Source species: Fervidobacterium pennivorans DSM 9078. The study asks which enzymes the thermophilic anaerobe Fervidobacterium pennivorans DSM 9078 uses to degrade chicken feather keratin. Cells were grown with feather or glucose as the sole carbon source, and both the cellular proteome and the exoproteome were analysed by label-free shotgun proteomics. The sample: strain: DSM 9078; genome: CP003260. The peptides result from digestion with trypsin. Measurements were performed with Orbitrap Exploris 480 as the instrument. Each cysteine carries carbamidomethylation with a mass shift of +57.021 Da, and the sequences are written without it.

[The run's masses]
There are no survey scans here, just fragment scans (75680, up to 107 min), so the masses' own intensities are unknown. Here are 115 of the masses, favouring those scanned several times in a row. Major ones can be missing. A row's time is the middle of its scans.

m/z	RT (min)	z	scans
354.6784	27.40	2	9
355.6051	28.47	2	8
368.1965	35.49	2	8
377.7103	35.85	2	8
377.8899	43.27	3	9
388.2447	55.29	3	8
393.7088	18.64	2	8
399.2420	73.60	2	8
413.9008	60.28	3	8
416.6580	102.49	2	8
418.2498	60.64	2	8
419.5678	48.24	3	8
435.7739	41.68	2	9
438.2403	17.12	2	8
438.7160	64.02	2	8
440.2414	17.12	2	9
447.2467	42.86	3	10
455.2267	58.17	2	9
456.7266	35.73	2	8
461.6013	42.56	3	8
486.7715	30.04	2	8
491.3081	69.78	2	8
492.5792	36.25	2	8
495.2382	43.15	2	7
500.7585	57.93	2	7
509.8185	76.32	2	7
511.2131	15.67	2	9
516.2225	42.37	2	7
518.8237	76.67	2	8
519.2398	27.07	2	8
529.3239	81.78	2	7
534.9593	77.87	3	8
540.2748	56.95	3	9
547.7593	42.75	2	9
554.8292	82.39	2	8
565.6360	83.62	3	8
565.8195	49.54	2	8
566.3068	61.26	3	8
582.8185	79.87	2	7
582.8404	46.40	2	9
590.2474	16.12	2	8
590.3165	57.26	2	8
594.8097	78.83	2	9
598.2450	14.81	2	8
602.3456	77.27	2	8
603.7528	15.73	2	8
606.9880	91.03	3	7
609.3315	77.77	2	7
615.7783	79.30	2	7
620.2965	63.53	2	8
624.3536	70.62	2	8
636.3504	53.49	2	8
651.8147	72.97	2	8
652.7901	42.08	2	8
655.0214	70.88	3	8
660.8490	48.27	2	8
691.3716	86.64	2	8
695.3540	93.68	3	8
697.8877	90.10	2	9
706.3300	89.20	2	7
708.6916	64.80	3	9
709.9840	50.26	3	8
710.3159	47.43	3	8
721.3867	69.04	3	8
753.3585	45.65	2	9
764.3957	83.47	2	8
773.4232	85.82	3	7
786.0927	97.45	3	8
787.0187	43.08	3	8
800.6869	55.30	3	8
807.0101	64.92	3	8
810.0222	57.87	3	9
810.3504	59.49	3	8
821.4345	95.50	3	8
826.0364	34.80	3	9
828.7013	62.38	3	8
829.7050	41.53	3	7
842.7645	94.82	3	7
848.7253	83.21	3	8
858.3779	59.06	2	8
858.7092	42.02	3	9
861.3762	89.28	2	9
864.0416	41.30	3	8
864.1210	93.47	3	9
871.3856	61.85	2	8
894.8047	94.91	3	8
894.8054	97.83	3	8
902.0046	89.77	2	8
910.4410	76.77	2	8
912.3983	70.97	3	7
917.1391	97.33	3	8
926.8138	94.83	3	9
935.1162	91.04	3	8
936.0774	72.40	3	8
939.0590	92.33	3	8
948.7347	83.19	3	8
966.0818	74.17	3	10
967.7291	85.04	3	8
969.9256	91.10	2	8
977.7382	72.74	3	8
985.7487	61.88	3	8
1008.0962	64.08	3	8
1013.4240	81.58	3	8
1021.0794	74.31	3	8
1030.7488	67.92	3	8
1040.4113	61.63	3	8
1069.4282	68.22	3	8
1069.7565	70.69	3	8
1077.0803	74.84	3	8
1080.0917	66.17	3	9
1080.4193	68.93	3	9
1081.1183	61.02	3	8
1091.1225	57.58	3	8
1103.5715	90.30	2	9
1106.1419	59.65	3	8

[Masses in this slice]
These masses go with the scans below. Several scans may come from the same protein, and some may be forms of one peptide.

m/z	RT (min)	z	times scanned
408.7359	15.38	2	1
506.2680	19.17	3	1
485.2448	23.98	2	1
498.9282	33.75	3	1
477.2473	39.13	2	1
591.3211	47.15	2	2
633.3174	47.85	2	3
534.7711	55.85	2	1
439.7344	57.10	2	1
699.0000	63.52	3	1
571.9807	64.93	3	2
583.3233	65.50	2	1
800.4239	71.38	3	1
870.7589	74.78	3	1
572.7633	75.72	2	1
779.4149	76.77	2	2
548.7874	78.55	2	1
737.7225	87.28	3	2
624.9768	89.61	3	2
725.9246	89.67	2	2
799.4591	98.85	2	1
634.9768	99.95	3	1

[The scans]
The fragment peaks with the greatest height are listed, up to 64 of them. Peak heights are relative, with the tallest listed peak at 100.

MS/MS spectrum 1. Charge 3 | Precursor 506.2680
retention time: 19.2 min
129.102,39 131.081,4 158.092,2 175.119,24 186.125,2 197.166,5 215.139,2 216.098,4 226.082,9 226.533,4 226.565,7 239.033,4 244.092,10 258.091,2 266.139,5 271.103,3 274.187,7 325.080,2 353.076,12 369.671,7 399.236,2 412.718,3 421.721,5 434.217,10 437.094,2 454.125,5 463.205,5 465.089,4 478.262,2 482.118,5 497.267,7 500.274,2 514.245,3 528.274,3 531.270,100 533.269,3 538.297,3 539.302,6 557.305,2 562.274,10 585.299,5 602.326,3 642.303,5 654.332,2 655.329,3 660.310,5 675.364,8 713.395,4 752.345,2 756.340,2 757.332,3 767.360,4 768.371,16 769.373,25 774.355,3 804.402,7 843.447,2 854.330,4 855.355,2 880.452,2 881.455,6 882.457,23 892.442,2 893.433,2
Labelled peaks:
* 175.119 = y1 +R
* 463.205 = y3 +CQ
* 562.274 = y4 +V
* 675.364 = y5 +I
* 804.402 = y6 +E
* 399.236 = b3 +RLE
* 528.274 = b4 +E
* 585.299 = b5 +G
* 713.395 = b6 +K
* 421.721 = b7²⁺ +E
* 478.262 = b8²⁺ +I
* 158.092 = y1-NH3
* 412.718 = b7-H2O²⁺
* 557.305 = a5
* 500.274 = precursor-H2O³⁺
Peptide call: RLEEGKEIVCQR (99%)

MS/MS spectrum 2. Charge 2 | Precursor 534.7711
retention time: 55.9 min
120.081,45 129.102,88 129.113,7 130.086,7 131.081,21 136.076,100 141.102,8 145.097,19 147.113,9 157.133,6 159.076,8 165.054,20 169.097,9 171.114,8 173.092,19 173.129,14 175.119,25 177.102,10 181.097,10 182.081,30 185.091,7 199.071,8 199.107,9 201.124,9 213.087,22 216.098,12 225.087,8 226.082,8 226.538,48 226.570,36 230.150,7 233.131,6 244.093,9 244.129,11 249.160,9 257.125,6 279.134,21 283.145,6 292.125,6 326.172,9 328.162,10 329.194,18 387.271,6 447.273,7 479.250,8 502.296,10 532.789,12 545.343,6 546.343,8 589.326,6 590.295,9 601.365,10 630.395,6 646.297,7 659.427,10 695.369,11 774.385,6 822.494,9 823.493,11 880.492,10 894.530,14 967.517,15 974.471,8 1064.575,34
Labelled peaks:
* 182.081 = y1 +Y
* 479.250 = y4 +PTV
* 171.114 = b2 +VA
* 590.295 = b5 +QQY
* 136.076 = Imm-Y
Peptide call: VAQQYPTVY (45%); or other (55%)

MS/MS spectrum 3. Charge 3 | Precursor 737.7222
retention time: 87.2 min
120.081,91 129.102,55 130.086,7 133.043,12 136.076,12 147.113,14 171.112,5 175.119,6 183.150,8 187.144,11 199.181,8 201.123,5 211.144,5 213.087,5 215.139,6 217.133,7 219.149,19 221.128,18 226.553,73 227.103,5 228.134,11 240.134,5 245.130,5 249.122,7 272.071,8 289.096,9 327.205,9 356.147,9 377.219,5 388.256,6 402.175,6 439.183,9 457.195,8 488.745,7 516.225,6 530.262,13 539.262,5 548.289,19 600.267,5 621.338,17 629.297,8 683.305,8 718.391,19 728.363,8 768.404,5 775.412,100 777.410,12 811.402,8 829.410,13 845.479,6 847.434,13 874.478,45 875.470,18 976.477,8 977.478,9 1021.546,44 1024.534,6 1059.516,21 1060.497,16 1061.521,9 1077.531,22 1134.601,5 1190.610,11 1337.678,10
Labelled peaks:
* 147.113 = y1 +K
* 388.256 = y3 +QI
* 548.289 = y4 +C
* 775.412 = y7 +GGL
* 874.478 = y8 +V
* 1021.546 = y9 +F
* 249.122 = b2 +TF
* 377.219 = b3 +K
* 621.338 = b5 +PF
* 718.391 = b6 +P
* 847.434 = b7 +E
* 976.477 = b8 +E
* 488.745 = b8²⁺
* 1077.531 = b9 +T
* 539.262 = b9²⁺
* 1190.610 = b10 +I
* 1337.678 = b11 +F
* 129.102 = y1-H2O
* 130.086 = y1-NH3
* 1059.516 = b9-H2O
* 1060.497 = b9-NH3
* 530.262 = b9-H2O²⁺
* 221.128 = a2
* 171.112 = int. GL
* 187.144 = int. TI-CO
* 215.139 = int. TI
* 217.133 = int. PF-CO
* 227.103 = int. PE
* 228.134 = int. GGL
* 245.130 = int. PF
* 289.096 = int. CQ
* 327.205 = int. VGGL
* 356.147 = int. PEE
* 457.195 = int. PEET
* 600.267 = int. PFPEE
* 120.081 = Imm-F
* 133.043 = Imm-C(cam)
* 977.478 = b8 isotope
Peptide call: TFKPFPEETIFVGGLCQIK (50%); or TFKPFPEETIFVGGLCQLK (50%)
Leucine and isoleucine cannot be told apart here.

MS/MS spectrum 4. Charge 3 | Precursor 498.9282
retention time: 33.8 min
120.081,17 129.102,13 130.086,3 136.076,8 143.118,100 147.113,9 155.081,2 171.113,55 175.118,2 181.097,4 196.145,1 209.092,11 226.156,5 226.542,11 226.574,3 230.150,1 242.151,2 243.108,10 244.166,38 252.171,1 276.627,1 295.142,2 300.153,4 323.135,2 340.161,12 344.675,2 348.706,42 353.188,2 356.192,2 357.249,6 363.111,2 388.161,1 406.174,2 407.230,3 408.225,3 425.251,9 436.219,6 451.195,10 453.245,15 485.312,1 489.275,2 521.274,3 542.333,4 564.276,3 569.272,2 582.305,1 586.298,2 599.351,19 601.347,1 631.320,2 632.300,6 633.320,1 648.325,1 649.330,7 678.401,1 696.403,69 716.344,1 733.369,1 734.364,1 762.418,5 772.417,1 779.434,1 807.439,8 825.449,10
Labelled peaks:
* 147.113 = y1 +K
* 244.166 = y2 +P
* 407.230 = y3 +Y
* 521.274 = y4 +N
* 649.330 = y5 +Q
* 762.418 = y6 +L
* 633.320 = y10²⁺
* 230.150 = b2 +TK
* 586.298 = b5 +NQN
* 733.369 = b6 +F
* 129.102 = y1-H2O
* 130.086 = y1-NH3
* 226.156 = y2-H2O
* 632.300 = y5-NH3
* 569.272 = b5-NH3
* 716.344 = b6-NH3
* 120.081 = Imm-F
* 136.076 = Imm-Y
Peptide call: TKNQNFLQNYPK (99%)

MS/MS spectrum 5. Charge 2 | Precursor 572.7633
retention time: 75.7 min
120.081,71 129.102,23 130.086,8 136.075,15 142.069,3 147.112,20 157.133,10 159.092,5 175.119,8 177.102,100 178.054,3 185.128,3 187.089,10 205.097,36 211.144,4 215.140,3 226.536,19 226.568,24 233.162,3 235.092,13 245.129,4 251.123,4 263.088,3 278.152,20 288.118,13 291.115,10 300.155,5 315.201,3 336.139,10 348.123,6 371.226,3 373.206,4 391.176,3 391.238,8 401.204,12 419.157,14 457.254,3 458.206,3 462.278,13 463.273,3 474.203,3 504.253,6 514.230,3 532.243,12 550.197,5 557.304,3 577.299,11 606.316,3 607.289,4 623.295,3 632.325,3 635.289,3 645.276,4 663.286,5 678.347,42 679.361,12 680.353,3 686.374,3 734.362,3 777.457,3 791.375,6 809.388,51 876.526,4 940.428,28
Labelled peaks:
* 147.112 = y1 +K
* 278.152 = y2 +M
* 391.238 = y3 +L
* 462.278 = y4 +A
* 577.299 = y5 +D
* 678.347 = y6 +T
* 809.388 = y7 +M
* 940.428 = y8 +M
* 205.097 = b2 +GF
* 336.139 = b3 +M
* 129.102 = y1-H2O
* 130.086 = y1-NH3
* 791.375 = y7-H2O
* 187.089 = b2-H2O
* 177.102 = a2
* 157.133 = int. AL-CO
* 185.128 = int. AL
* 235.092 = int. MM-CO
* 263.088 = int. MM
* 288.118 = int. TDA
* 300.155 = int. DAL
* 348.123 = int. MTD
* 401.204 = int. TDAL
* 419.157 = int. MTDA
* 120.081 = Imm-F
Peptide call: GFMMTDALMK (99%)

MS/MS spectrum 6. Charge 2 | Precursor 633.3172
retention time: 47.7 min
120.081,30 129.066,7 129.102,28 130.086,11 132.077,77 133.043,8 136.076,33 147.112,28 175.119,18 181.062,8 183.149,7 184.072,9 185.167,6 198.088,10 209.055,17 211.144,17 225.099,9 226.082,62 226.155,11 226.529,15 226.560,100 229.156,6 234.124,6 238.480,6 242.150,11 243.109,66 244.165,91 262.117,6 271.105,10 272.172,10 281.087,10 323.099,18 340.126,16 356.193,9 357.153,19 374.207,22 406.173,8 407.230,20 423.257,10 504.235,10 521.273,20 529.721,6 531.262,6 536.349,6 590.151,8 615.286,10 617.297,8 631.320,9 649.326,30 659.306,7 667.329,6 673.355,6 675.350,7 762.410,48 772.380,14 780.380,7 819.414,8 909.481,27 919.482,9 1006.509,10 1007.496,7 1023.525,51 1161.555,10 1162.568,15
Against scan 4, this peptide measures about 229.14 Da lighter. Shared peaks include scan 4's y1, y2, y3, y4, y5 and y6. Shifted by that mass: that scan's b5 to 357.153 (b3 here).
Labelled peaks:
* 147.112 = y1 +K
* 244.165 = y2 +P
* 407.230 = y3 +Y
* 521.273 = y4 +N
* 649.326 = y5 +Q
* 762.410 = y6 +L
* 909.481 = y7 +F
* 1023.525 = y8 +N
* 243.109 = b2 +NQ
* 357.153 = b3 +N
* 617.297 = b5 +FL
* 129.102 = y1-H2O
* 130.086 = y1-NH3
* 226.155 = y2-H2O
* 1006.509 = y8-NH3
* 225.099 = b2-H2O
* 226.082 = b2-NH3
* 340.126 = b3-NH3
* 234.124 = int. NF-CO
* 242.150 = int. LQ
* 262.117 = int. NF
* 356.193 = int. LQN
* 406.173 = int. QNY
* 120.081 = Imm-F
* 136.076 = Imm-Y
Peptide call: NQNFLQNYPK (99%)

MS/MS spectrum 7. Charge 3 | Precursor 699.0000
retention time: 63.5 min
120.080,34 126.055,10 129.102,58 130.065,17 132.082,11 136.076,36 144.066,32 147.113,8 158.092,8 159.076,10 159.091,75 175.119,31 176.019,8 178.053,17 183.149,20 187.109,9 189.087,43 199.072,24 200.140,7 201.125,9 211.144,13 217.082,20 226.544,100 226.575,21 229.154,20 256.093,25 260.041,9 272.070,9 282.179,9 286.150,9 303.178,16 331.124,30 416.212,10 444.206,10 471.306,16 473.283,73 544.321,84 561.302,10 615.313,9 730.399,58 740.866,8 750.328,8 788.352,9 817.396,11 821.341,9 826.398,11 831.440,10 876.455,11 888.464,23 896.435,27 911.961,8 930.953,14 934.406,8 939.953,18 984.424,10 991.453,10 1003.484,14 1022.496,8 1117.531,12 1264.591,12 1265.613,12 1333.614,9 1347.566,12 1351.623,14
Labelled peaks:
* 175.119 = y1 +R
* 303.178 = y2 +Q
* 473.283 = y4 +GI
* 544.321 = y5 +A
* 730.399 = y6 +W
* 831.440 = y7 +T
* 888.464 = y8 +G
* 1003.484 = y9 +D
* 1117.531 = y10 +N
* 1264.591 = y11 +F
* 1351.623 = y12 +S
* 826.398 = y15²⁺ +GDK
* 939.953 = y18²⁺ +GGL
* 217.082 = b2 +DT
* 331.124 = b4 +GG
* 444.206 = b5 +L
* 158.092 = y1-NH3
* 286.150 = y2-NH3
* 1333.614 = y12-H2O
* 817.396 = y15-H2O²⁺
* 930.953 = y18-H2O²⁺
* 199.072 = b2-H2O
* 256.093 = b3-H2O
* 1347.566 = b14-H2O
* 189.087 = a2
* 416.212 = a5
* 159.076 = int. TG
* 120.080 = Imm-F
* 159.091 = Imm-W
Peptide call: DTGGLGDKSFNDGTWAGIQR (99%)

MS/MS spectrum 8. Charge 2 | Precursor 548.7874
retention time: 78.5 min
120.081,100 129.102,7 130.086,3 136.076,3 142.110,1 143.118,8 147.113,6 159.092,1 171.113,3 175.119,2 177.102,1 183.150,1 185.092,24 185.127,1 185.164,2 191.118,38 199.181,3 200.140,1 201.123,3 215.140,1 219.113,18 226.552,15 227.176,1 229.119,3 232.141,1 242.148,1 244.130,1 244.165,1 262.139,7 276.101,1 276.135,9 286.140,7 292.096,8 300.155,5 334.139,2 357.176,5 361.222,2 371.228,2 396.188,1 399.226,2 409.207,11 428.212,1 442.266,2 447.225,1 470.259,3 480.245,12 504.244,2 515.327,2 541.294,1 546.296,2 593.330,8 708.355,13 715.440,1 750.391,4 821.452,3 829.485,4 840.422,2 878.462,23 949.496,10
Labelled peaks:
* 147.113 = y1 +K
* 262.139 = y2 +D
* 409.207 = y3 +F
* 480.245 = y4 +A
* 593.330 = y5 +I
* 708.355 = y6 +D
* 878.462 = y8 +GI
* 949.496 = y9 +A
* 219.113 = b2 +FA
* 276.135 = b3 +G
* 504.244 = b5 +ID
* 129.102 = y1-H2O
* 130.086 = y1-NH3
* 244.130 = y2-H2O
* 191.118 = a2
* 143.118 = int. GI-CO
* 171.113 = int. GI
* 185.127 = int. IA
* 201.123 = int. ID-CO
* 229.119 = int. ID
* 242.148 = int. AGI
* 286.140 = int. GID
* 300.155 = int. DIA
* 334.139 = int. AFD
* 357.176 = int. AGID
* 399.226 = int. GIDI
* 447.225 = int. DIAF
* 120.081 = Imm-F
Peptide call: FAGIDIAFDK (99%)

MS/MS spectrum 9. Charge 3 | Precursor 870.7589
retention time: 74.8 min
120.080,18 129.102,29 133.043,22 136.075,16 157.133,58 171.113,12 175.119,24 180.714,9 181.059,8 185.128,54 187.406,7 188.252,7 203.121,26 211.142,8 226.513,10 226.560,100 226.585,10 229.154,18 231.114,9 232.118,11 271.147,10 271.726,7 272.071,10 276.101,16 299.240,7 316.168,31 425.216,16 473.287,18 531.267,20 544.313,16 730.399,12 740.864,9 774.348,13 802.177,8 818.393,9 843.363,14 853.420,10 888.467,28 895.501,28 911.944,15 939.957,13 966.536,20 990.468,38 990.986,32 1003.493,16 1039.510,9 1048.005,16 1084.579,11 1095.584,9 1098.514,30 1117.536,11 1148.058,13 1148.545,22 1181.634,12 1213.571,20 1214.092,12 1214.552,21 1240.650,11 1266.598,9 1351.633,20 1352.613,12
Compared with scan 7, the neutral mass is about 515.28 Da heavier. Shared peaks include scan 7's y1, y4, y6, y8, y9, y10, y12 and y18²⁺.
Labelled peaks:
* 175.119 = y1 +R
* 473.287 = y4 +GIQ
* 730.399 = y6 +WA
* 888.467 = y8 +GT
* 1003.493 = y9 +D
* 1117.536 = y10 +N
* 1351.633 = y12 +SF
* 939.957 = y18²⁺
* 1098.514 = y21²⁺ +TDT
* 1148.058 = y22²⁺ +V
* 1213.571 = y23²⁺ +M
* 185.128 = b2 +AI
* 316.168 = b3 +M
* 157.133 = a2
* 120.080 = Imm-F
Peptide call: AIMVTDTGGLGDKSFNDGTWAGIQR (99%)

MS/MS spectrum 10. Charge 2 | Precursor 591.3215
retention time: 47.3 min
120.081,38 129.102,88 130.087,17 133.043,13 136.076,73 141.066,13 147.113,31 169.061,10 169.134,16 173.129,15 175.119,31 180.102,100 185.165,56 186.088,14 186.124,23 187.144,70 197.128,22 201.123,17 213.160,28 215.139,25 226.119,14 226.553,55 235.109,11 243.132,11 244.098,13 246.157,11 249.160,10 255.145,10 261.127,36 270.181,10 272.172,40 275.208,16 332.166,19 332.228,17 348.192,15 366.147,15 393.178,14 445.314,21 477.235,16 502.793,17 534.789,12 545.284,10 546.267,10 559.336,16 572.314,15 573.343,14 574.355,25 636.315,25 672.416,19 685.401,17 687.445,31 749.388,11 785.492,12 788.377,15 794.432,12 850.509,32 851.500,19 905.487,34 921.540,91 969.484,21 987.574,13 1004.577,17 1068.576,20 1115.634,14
Labelled peaks:
* 175.119 = y1 +R
* 636.315 = y6
* 749.388 = y7 +I
* 969.484 = y9 +GY
* 213.160 = b2 +LV
* 270.181 = b3 +G
* 572.314 = y6-CH4SO
* 685.401 = y7-CH4SO
* 905.487 = y9-CH4SO
* 185.165 = a2
* 136.076 = Imm-Y
Peptide call: LVGYIAAAM[Oxidation]TR (75%); or other (25%)

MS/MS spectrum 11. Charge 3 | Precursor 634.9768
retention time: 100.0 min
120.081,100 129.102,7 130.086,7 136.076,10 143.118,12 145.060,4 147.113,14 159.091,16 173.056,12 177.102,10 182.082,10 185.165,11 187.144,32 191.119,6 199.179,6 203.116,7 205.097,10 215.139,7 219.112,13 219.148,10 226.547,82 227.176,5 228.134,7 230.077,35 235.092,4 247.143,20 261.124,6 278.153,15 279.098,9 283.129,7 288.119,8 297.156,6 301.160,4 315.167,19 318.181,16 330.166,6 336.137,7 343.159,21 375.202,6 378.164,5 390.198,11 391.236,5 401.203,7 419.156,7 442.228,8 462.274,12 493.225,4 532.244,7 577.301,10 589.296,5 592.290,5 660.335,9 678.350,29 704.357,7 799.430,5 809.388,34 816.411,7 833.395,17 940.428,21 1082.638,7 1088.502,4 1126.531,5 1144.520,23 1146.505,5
Compared with scan 5, this peptide measures about 758.40 Da heavier. Recurring here: scan 5's y1, y2, y3, y4, y5, y6, y7 and y8.
Labelled peaks:
* 147.113 = y1 +K
* 278.153 = y2 +M
* 391.236 = y3 +L
* 462.274 = y4 +A
* 577.301 = y5 +D
* 678.350 = y6 +T
* 809.388 = y7 +M
* 940.428 = y8 +M
* 1144.520 = y10 +GF
* 173.056 = b2 +DG
* 230.077 = b3 +G
* 343.159 = b4 +I
* 442.228 = b5 +V
* 589.296 = b6 +F
* 660.335 = b7 +A
* 129.102 = y1-H2O
* 130.086 = y1-NH3
* 261.124 = y2-NH3
* 145.060 = a2
* 315.167 = a4
* 177.102 = int. GF-CO
* 191.119 = int. FA-CO
* 205.097 = int. GF
* 219.112 = int. FA
* 219.148 = int. VF-CO
* 228.134 = int. GGI
* 247.143 = int. VF
* 288.119 = int. TDA
* 318.181 = int. VFA
* 336.137 = int. GFM
* 375.202 = int. FAVG
* 401.203 = int. TDAL
* 419.156 = int. MTDA
* 120.081 = Imm-F
Peptide call: DGGIVFAVGFMMTDALMK (99%)

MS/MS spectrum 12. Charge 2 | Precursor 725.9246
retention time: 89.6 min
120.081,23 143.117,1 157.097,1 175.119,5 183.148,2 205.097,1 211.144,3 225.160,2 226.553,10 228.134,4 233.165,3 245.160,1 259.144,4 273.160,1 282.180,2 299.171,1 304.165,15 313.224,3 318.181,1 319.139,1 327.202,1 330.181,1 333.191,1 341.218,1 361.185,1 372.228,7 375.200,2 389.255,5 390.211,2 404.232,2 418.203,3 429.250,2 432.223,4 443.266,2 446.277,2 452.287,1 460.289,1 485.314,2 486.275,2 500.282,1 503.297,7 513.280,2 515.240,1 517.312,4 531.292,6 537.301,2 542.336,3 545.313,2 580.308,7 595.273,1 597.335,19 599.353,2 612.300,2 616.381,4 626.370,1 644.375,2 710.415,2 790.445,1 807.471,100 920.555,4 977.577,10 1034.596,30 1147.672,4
Labelled peaks:
* 175.119 = y1 +R
* 500.282 = y4 +PVE
* 597.335 = y5 +P
* 710.415 = y6 +I
* 807.471 = y7 +P
* 920.555 = y8 +I
* 977.577 = y9 +G
* 1034.596 = y10 +G
* 157.097 = b2 +VG
* 304.165 = b3 +F
* 531.292 = b6 +IGG
* 644.375 = b7 +I
* 580.308 = y5-NH3
* 790.445 = y7-NH3
* 513.280 = b6-H2O
* 626.370 = b7-H2O
* 503.297 = a6
* 616.381 = a7
* 183.148 = int. IP-CO
* 205.097 = int. GF
* 211.144 = int. IP
* 228.134 = int. IGG
* 318.181 = int. GFI
* 341.218 = int. IGGI
* 375.200 = int. GFIG
* 120.081 = Imm-F
Peptide call: VGFIGGIPIPPVER (98%)

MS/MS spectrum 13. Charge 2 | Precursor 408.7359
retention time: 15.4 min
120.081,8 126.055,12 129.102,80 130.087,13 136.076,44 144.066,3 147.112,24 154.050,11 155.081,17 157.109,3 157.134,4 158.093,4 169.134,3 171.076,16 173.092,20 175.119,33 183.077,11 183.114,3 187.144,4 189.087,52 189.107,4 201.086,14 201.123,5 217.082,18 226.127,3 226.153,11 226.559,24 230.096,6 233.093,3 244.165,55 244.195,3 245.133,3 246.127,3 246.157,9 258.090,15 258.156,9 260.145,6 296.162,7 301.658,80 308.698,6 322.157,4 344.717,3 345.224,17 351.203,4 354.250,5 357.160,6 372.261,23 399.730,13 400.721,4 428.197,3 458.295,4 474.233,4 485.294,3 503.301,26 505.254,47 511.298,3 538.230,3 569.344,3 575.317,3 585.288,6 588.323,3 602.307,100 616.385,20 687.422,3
Labelled peaks:
* 147.112 = y1 +K
* 244.165 = y2 +P
* 372.261 = y3 +K
* 503.301 = y4 +M
* 616.385 = y5 +L
* 308.698 = y5²⁺
* 687.422 = y6 +A
* 201.086 = b2 +EA
* 129.102 = y1-H2O
* 130.087 = y1-NH3
* 226.153 = y2-H2O
* 354.250 = y3-H2O
* 183.077 = b2-H2O
* 296.162 = b3-H2O
* 173.092 = a2
* 399.730 = precursor-H2O²⁺
Peptide call: EALMKPK (99%)

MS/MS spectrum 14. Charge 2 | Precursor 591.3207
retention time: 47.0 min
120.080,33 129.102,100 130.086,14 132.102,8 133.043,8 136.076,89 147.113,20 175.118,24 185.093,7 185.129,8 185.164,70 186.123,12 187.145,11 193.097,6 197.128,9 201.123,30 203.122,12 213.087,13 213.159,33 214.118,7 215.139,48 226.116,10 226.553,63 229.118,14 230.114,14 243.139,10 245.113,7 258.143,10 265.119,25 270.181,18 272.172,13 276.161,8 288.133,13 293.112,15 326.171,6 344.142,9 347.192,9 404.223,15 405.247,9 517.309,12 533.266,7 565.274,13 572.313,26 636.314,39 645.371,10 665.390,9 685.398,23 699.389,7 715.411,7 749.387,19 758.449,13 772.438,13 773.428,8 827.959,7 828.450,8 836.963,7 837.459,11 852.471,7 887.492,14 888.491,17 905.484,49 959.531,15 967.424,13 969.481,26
Labelled peaks:
* 175.118 = y1 +R
* 276.161 = y2 +T
* 565.274 = y5 +AAM[Oxidation]
* 636.314 = y6 +A
* 749.387 = y7 +I
* 969.481 = y9 +GY
* 213.159 = b2 +LV
* 270.181 = b3 +G
* 572.313 = y6-CH4SO
* 685.398 = y7-CH4SO
* 905.484 = y9-CH4SO
* 185.164 = a2
* 214.118 = int. AAA
* 136.076 = Imm-Y
Peptide call: LVGYIAAAM[Oxidation]TR (99%)

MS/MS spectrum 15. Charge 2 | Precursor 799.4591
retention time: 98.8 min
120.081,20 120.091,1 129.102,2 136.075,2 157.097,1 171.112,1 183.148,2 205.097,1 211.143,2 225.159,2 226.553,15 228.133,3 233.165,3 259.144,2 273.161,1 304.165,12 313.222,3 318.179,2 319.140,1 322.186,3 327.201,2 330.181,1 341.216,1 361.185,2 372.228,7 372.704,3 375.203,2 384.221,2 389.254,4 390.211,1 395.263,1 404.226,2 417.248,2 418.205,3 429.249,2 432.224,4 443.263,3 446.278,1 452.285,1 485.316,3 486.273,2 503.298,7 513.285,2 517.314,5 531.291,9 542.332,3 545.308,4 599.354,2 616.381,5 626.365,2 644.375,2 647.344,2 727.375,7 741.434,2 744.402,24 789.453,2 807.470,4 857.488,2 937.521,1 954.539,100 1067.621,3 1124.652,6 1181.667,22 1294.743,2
Relative to scan 12, this peptide measures about 147.07 Da heavier. The peaks in common include scan 12's b2, b3, b6 and b7. Shifted by that mass: scan 12's y1 to 322.186 (y2 here), y4 to 647.344 (y5 here), y5 to 744.402 (y6 here), y6 to 857.488 (y7 here), y7 to 954.539 (y8 here).
Labelled peaks:
* 322.186 = y2 +RF
* 647.344 = y5 +PVE
* 744.402 = y6 +P
* 857.488 = y7 +I
* 429.249 = y7²⁺
* 954.539 = y8 +P
* 1067.621 = y9 +I
* 1124.652 = y10 +G
* 1181.667 = y11 +G
* 1294.743 = y12 +I
* 157.097 = b2 +VG
* 304.165 = b3 +F
* 417.248 = b4 +I
* 531.291 = b6 +GG
* 644.375 = b7 +I
* 741.434 = b8 +P
* 727.375 = y6-NH3
* 937.521 = y8-NH3
* 513.285 = b6-H2O
* 626.365 = b7-H2O
* 129.102 = a2
* 389.254 = a4
* 503.298 = a6
* 616.381 = a7
* 171.112 = int. IG
* 183.148 = int. IP-CO
* 205.097 = int. GF
* 211.143 = int. IP
* 228.133 = int. IGG
* 318.179 = int. GFI
* 341.216 = int. IGGI
* 375.203 = int. GFIG
* 120.081 = Imm-F
Peptide call: VGFIGGIPIPPVERF (99%)

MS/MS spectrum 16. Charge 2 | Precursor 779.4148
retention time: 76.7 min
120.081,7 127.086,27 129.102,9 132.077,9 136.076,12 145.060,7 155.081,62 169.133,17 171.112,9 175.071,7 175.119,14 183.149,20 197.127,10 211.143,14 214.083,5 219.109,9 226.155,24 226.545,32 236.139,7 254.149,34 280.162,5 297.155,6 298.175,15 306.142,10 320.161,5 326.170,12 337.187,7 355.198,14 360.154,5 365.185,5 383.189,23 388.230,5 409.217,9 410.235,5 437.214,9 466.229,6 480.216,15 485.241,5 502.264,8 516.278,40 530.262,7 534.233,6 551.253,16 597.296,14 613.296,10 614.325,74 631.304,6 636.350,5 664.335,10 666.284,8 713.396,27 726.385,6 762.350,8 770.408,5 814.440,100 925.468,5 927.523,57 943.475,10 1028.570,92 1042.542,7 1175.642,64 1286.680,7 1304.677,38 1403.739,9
Labelled peaks:
* 175.119 = y1 +R
* 388.230 = y3 +NV
* 614.325 = y5 +PE
* 713.396 = y6 +V
* 814.440 = y7 +T
* 927.523 = y8 +I
* 1028.570 = y9 +T
* 1175.642 = y10 +F
* 1304.677 = y11 +E
* 1403.739 = y12 +V
* 155.081 = b2 +GP
* 254.149 = b3 +V
* 383.189 = b4 +E
* 530.262 = b5 +F
* 631.304 = b6 +T
* 597.296 = y5-NH3
* 1286.680 = y11-H2O
* 236.139 = b3-H2O
* 365.185 = b4-H2O
* 613.296 = b6-H2O
* 726.385 = b7-H2O
* 127.086 = a2
* 226.155 = a3
* 355.198 = a4
* 502.264 = a5
* 770.408 = precursor-H2O²⁺
* 169.133 = int. PV-CO
* 197.127 = int. PV
* 280.162 = int. TVP-H2O
* 298.175 = int. TVP
* 326.170 = int. PVE
* 120.081 = Imm-F
Peptide call: GPVEFTITVPENVR (99%)

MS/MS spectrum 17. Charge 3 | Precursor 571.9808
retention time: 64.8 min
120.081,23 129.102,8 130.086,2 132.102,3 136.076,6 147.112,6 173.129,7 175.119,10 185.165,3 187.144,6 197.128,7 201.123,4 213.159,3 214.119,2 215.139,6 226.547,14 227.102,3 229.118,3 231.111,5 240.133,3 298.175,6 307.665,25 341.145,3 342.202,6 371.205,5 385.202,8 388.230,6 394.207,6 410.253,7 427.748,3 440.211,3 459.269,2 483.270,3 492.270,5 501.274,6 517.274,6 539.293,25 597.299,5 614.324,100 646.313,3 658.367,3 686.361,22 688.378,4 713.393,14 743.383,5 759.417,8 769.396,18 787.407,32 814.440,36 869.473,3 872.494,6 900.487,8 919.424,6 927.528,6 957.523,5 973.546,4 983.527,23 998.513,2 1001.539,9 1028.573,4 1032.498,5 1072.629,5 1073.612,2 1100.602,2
Relative to scan 16, this peptide measures about 156.11 Da heavier. Recurring here: that scan's y1, y3, y5, y6, y7, y8 and y9. Moved by the same mass: that scan's b3 to 410.253 (b4 here), b4 to 539.293 (b5 here), b5 to 686.361 (b6 here), b6 to 787.407 (b7 here).
Labelled peaks:
* 175.119 = y1 +R
* 388.230 = y3 +NV
* 517.274 = y4 +E
* 614.324 = y5 +P
* 307.665 = y5²⁺
* 713.393 = y6 +V
* 814.440 = y7 +T
* 927.528 = y8 +I
* 1028.573 = y9 +T
* 410.253 = b4
* 539.293 = b5 +E
* 686.361 = b6 +F
* 787.407 = b7 +T
* 394.207 = b7²⁺
* 900.487 = b8 +I
* 1001.539 = b9 +T
* 501.274 = b9²⁺
* 1100.602 = b10 +V
* 371.205 = y3-NH3
* 597.299 = y5-NH3
* 769.396 = b7-H2O
* 385.202 = b7-H2O²⁺
* 983.527 = b9-H2O
* 492.270 = b9-H2O²⁺
* 658.367 = a6
* 759.417 = a7
* 872.494 = a8
* 973.546 = a9
* 173.129 = int. TV-CO
* 187.144 = int. TI-CO
* 197.128 = int. PV
* 201.123 = int. TV
* 214.119 = int. NV
* 215.139 = int. TI
* 227.102 = int. PE
* 229.118 = int. VE
* 298.175 = int. TVP
* 341.145 = int. PEN
* 440.211 = int. VPEN
* 120.081 = Imm-F
Peptide call: RGPVEFTITVPENVR (99%)

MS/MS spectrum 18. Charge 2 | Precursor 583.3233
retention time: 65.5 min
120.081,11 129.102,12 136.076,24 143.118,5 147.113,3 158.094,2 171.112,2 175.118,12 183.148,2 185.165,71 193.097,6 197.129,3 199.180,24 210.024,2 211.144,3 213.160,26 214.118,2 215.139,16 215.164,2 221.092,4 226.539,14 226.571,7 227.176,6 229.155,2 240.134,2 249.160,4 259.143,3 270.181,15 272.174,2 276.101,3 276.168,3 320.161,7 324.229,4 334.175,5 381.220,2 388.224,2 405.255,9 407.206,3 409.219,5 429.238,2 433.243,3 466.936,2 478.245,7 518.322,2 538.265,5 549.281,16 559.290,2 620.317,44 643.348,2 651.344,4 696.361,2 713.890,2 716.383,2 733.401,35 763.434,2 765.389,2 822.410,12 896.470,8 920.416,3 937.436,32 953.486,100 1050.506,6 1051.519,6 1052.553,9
Compared with scan 14, this peptide measures about 15.99 Da lighter. Shared peaks include scan 14's b2, b3, y1 and y2. Shifted by that mass: that scan's y5 to 549.281, y6 to 620.317, y7 to 733.401, y9 to 953.486.
Labelled peaks:
* 175.118 = y1 +R
* 276.168 = y2 +T
* 407.206 = y3 +M
* 478.245 = y4 +A
* 549.281 = y5 +A
* 620.317 = y6 +A
* 733.401 = y7 +I
* 896.470 = y8 +Y
* 953.486 = y9 +G
* 1052.553 = y10 +V
* 213.160 = b2 +LV
* 270.181 = b3 +G
* 433.243 = b4 +Y
* 158.094 = y1-NH3
* 259.143 = y2-NH3
* 185.165 = a2
* 193.097 = int. GY-CO
* 214.118 = int. AAA
* 221.092 = int. GY
* 320.161 = int. VGY
* 334.175 = int. GYI
* 136.076 = Imm-Y
Peptide call: LVGYIAAAMTR (99%)

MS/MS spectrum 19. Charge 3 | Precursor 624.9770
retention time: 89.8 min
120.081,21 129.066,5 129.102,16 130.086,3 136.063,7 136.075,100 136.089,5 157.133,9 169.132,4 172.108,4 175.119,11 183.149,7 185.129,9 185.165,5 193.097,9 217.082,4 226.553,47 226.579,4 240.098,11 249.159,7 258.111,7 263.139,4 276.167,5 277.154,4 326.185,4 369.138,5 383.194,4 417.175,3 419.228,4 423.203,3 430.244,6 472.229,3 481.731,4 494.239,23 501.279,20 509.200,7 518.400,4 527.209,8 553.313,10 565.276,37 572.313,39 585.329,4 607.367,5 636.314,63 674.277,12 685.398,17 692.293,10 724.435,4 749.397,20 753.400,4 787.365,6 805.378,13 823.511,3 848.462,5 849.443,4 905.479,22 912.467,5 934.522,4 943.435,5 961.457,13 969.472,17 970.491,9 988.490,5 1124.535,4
Compared with scan 14, this peptide measures about 691.28 Da heavier. Shared peaks include scan 14's y1, y2, y5, y6, y7 and y9. Moved by the same mass: scan 14's b3 to 961.457 (b9 here).
Labelled peaks:
* 175.119 = y1 +R
* 276.167 = y2 +T
* 423.203 = y3 +M[Oxidation]
* 494.239 = y4 +A
* 565.276 = y5 +A
* 636.314 = y6 +A
* 749.397 = y7 +I
* 912.467 = y8 +Y
* 969.472 = y9 +G
* 258.111 = b2 +EQ
* 692.293 = b6
* 805.378 = b7 +L
* 961.457 = b9 +VG
* 1124.535 = b10 +Y
* 430.244 = y4-CH4SO
* 501.279 = y5-CH4SO
* 572.313 = y6-CH4SO
* 685.398 = y7-CH4SO
* 848.462 = y8-CH4SO
* 905.479 = y9-CH4SO
* 240.098 = b2-H2O
* 369.138 = b3-H2O
* 527.209 = b5-H2O
* 674.277 = b6-H2O
* 787.365 = b7-H2O
* 943.435 = b9-H2O
* 157.133 = int. IA-CO
* 185.129 = int. IA
* 217.082 = int. ES
* 249.159 = int. YI-CO
* 277.154 = int. YI
* 419.228 = int. SAFL
* 120.081 = Imm-F
* 136.075 = Imm-Y
Peptide call: EQESAFLVGYIAAAM[Oxidation]TR (99%)

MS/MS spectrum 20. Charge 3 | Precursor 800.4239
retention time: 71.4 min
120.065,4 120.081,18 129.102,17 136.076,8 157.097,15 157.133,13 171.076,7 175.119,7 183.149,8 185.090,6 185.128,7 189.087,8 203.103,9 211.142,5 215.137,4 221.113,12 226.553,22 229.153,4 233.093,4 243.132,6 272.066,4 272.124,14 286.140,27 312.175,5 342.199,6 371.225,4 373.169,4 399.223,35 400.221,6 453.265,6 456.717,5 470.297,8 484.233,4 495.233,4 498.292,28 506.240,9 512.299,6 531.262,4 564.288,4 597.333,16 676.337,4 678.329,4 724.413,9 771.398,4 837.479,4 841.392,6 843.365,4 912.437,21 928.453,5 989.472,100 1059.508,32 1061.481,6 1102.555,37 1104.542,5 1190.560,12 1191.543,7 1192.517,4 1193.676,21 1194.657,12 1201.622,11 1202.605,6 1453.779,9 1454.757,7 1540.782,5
Labelled peaks:
* 175.119 = y1 +R
* 312.175 = y2 +H
* 221.113 = y3²⁺ +E
* 724.413 = y6 +GLI
* 837.479 = y7 +I
* 1193.676 = y11
* 597.333 = y11²⁺
* 1453.779 = y13 +PY
* 1540.782 = y14 +S
* 185.128 = b2 +AI
* 400.221 = b4 +TN
* 1104.542 = b22-NH3²⁺
* 157.133 = a2
* 136.076 = Imm-Y
Peptide call: AITNSSATISPYPGTTIGLIEHR (90%)
Apparently also in the isolation window: GVELVIPTDAVCAQK, charge 2, m/z 800.42; its peaks: b2 157.097, b3 286.140, b4 399.223, b5 498.292, y4 506.240, y9 989.472, y10 1102.555, y11 1201.622

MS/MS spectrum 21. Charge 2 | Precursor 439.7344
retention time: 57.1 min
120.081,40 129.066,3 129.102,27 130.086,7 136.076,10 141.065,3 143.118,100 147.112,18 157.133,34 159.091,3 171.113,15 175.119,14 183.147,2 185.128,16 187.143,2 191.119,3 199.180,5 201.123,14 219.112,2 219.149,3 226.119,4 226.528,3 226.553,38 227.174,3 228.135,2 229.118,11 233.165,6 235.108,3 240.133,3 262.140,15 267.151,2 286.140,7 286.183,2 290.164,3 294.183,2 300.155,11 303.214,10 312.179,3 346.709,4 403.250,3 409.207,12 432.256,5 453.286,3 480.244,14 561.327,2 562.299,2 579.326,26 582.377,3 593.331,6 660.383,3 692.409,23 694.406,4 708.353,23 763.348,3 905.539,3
Against scan 8, this peptide measures about 218.11 Da lighter. The peaks in common include that scan's y1, y2, y3, y4, y5 and y6. Moved by the same mass: scan 8's b5 to 286.140 (b3 here).
Labelled peaks:
* 147.112 = y1 +K
* 262.140 = y2 +D
* 409.207 = y3 +F
* 480.244 = y4 +A
* 593.331 = y5 +I
* 708.353 = y6 +D
* 171.113 = b2 +GI
* 286.140 = b3 +D
* 129.102 = y1-H2O
* 130.086 = y1-NH3
* 143.118 = a2
* 157.133 = int. IA-CO
* 185.128 = int. IA
* 191.119 = int. AF-CO
* 201.123 = int. ID-CO
* 219.112 = int. AF
* 229.118 = int. ID
* 300.155 = int. DIA
* 120.081 = Imm-F
Peptide call: GIDIAFDK (99%)

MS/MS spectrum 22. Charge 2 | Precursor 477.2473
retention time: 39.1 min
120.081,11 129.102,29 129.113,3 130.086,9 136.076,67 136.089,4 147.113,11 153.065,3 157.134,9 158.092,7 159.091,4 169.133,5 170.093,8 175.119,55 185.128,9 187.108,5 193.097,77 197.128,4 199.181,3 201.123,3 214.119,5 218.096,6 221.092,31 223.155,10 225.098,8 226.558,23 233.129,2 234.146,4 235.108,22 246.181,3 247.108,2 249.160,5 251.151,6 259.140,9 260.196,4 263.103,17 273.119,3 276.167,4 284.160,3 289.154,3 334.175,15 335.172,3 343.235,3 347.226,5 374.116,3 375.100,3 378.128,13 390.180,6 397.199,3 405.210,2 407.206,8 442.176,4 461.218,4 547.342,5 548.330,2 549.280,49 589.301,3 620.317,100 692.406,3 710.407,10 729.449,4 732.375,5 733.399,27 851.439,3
Against scan 18, the neutral mass is about 212.15 Da lighter. Shared peaks include scan 18's y1, y2, y3, y5, y6 and y7. Shifted by that mass: scan 18's b4 to 221.092 (b2 here).
Labelled peaks:
* 175.119 = y1 +R
* 276.167 = y2 +T
* 407.206 = y3 +M
* 549.280 = y5 +AA
* 620.317 = y6 +A
* 733.399 = y7 +I
* 221.092 = b2 +GY
* 334.175 = b3 +I
* 405.210 = b4 +A
* 158.092 = y1-NH3
* 259.140 = y2-NH3
* 390.180 = y3-NH3
* 461.218 = y4-NH3
* 193.097 = a2
* 157.134 = int. IA-CO
* 185.128 = int. IA
* 214.119 = int. AAA
* 129.113 = Imm-R
* 136.076 = Imm-Y
Peptide call: GYIAAAMTR (99%)

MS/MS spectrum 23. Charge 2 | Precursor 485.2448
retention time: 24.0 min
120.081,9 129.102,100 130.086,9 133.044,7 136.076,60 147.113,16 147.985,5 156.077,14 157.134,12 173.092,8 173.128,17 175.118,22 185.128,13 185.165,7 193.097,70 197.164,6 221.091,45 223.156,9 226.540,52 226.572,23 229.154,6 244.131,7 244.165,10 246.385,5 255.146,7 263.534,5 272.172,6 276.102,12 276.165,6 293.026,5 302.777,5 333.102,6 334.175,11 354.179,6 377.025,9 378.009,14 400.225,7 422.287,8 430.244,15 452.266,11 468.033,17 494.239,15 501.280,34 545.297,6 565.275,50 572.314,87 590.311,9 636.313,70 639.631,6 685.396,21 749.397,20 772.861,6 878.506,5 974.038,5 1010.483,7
Relative to scan 22, this peptide measures about 16.00 Da heavier. Shared peaks include scan 22's b2, b3, y1 and y2. Moved by the same mass: that scan's y5 to 565.275, y6 to 636.313, y7 to 749.397.
Labelled peaks:
* 175.118 = y1 +R
* 276.165 = y2 +T
* 494.239 = y4 +AM[Oxidation]
* 565.275 = y5 +A
* 636.313 = y6 +A
* 749.397 = y7 +I
* 221.091 = b2 +GY
* 334.175 = b3 +I
* 501.280 = y5-CH4SO
* 572.314 = y6-CH4SO
* 685.396 = y7-CH4SO
* 193.097 = a2
* 136.076 = Imm-Y
Peptide call: GYIAAAM[Oxidation]TR (99%)

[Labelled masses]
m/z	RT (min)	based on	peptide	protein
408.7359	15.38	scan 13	EALMKPK	Ribosome biogenesis GTPase YqeH (H9UDS0)
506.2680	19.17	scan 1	RLEEGKEIVCQR	Ribosome biogenesis GTPase YqeH (H9UDS0)
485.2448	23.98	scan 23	GYIAAAM[Oxidation]TR	ABC-type transport system, periplasmic component/surface lipoprotein (H9U9H4)
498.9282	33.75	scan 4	TKNQNFLQNYPK	Ribosome biogenesis GTPase YqeH (H9UDS0)
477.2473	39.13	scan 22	GYIAAAMTR	ABC-type transport system, periplasmic component/surface lipoprotein (H9U9H4)
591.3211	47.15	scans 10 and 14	LVGYIAAAM[Oxidation]TR	ABC-type transport system, periplasmic component/surface lipoprotein (H9U9H4)
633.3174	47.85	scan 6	NQNFLQNYPK	Ribosome biogenesis GTPase YqeH (H9UDS0)
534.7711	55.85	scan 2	VAQQYPTVY (only a guess)	ABC-type transport system, periplasmic component/surface lipoprotein (H9U9H4), if the peptide is right
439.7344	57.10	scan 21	GIDIAFDK	ABC-type transport system, periplasmic component/surface lipoprotein (H9U9H4)
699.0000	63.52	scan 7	DTGGLGDKSFNDGTWAGIQR	ABC-type transport system, periplasmic component/surface lipoprotein (H9U9H4)
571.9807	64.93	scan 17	RGPVEFTITVPENVR	Ribosome biogenesis GTPase YqeH (H9UDS0)
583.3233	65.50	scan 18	LVGYIAAAMTR	ABC-type transport system, periplasmic component/surface lipoprotein (H9U9H4)
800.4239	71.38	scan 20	AITNSSATISPYPGTTIGLIEHR	Ribosome biogenesis GTPase YqeH (H9UDS0)
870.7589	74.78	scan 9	AIMVTDTGGLGDKSFNDGTWAGIQR	ABC-type transport system, periplasmic component/surface lipoprotein (H9U9H4)
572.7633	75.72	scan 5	GFMMTDALMK	ABC-type transport system, periplasmic component/surface lipoprotein (H9U9H4)
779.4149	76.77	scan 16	GPVEFTITVPENVR	Ribosome biogenesis GTPase YqeH (H9UDS0)
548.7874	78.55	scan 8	FAGIDIAFDK	ABC-type transport system, periplasmic component/surface lipoprotein (H9U9H4)
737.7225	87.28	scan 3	TFKPFPEETIFVGGLCQIK (I or L uncertain)	Ribosome biogenesis GTPase YqeH (H9UDS0)
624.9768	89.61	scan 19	EQESAFLVGYIAAAM[Oxidation]TR	ABC-type transport system, periplasmic component/surface lipoprotein (H9U9H4)
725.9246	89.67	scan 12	VGFIGGIPIPPVER	ABC-type transport system, periplasmic component/surface lipoprotein (H9U9H4)
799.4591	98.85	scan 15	VGFIGGIPIPPVERF	ABC-type transport system, periplasmic component/surface lipoprotein (H9U9H4)
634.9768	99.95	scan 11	DGGIVFAVGFMMTDALMK	ABC-type transport system, periplasmic component/surface lipoprotein (H9U9H4)

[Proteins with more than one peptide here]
- Scans 1, 3, 4, 6, 13, 16, 17 and 20: 8 peptides of Ribosome biogenesis GTPase YqeH (Ferpe_1604, H9UDS0). These scans cover residues 30-41, 175-197, 237-255, 280-291, 336-350 and 355-361 of its 370 residues.
- Scans 5, 7, 8, 9, 11, 12, 14, 15, 18, 19, 21, 22 and 23: 11 peptides of ABC-type transport system, periplasmic component/surface lipoprotein (Ferpe_0004, H9U9H4). These scans cover residues 22-46, 82-99, 109-118, 130-146 and 150-164 of its 366 residues. Scans 2 and 10 may belong here too.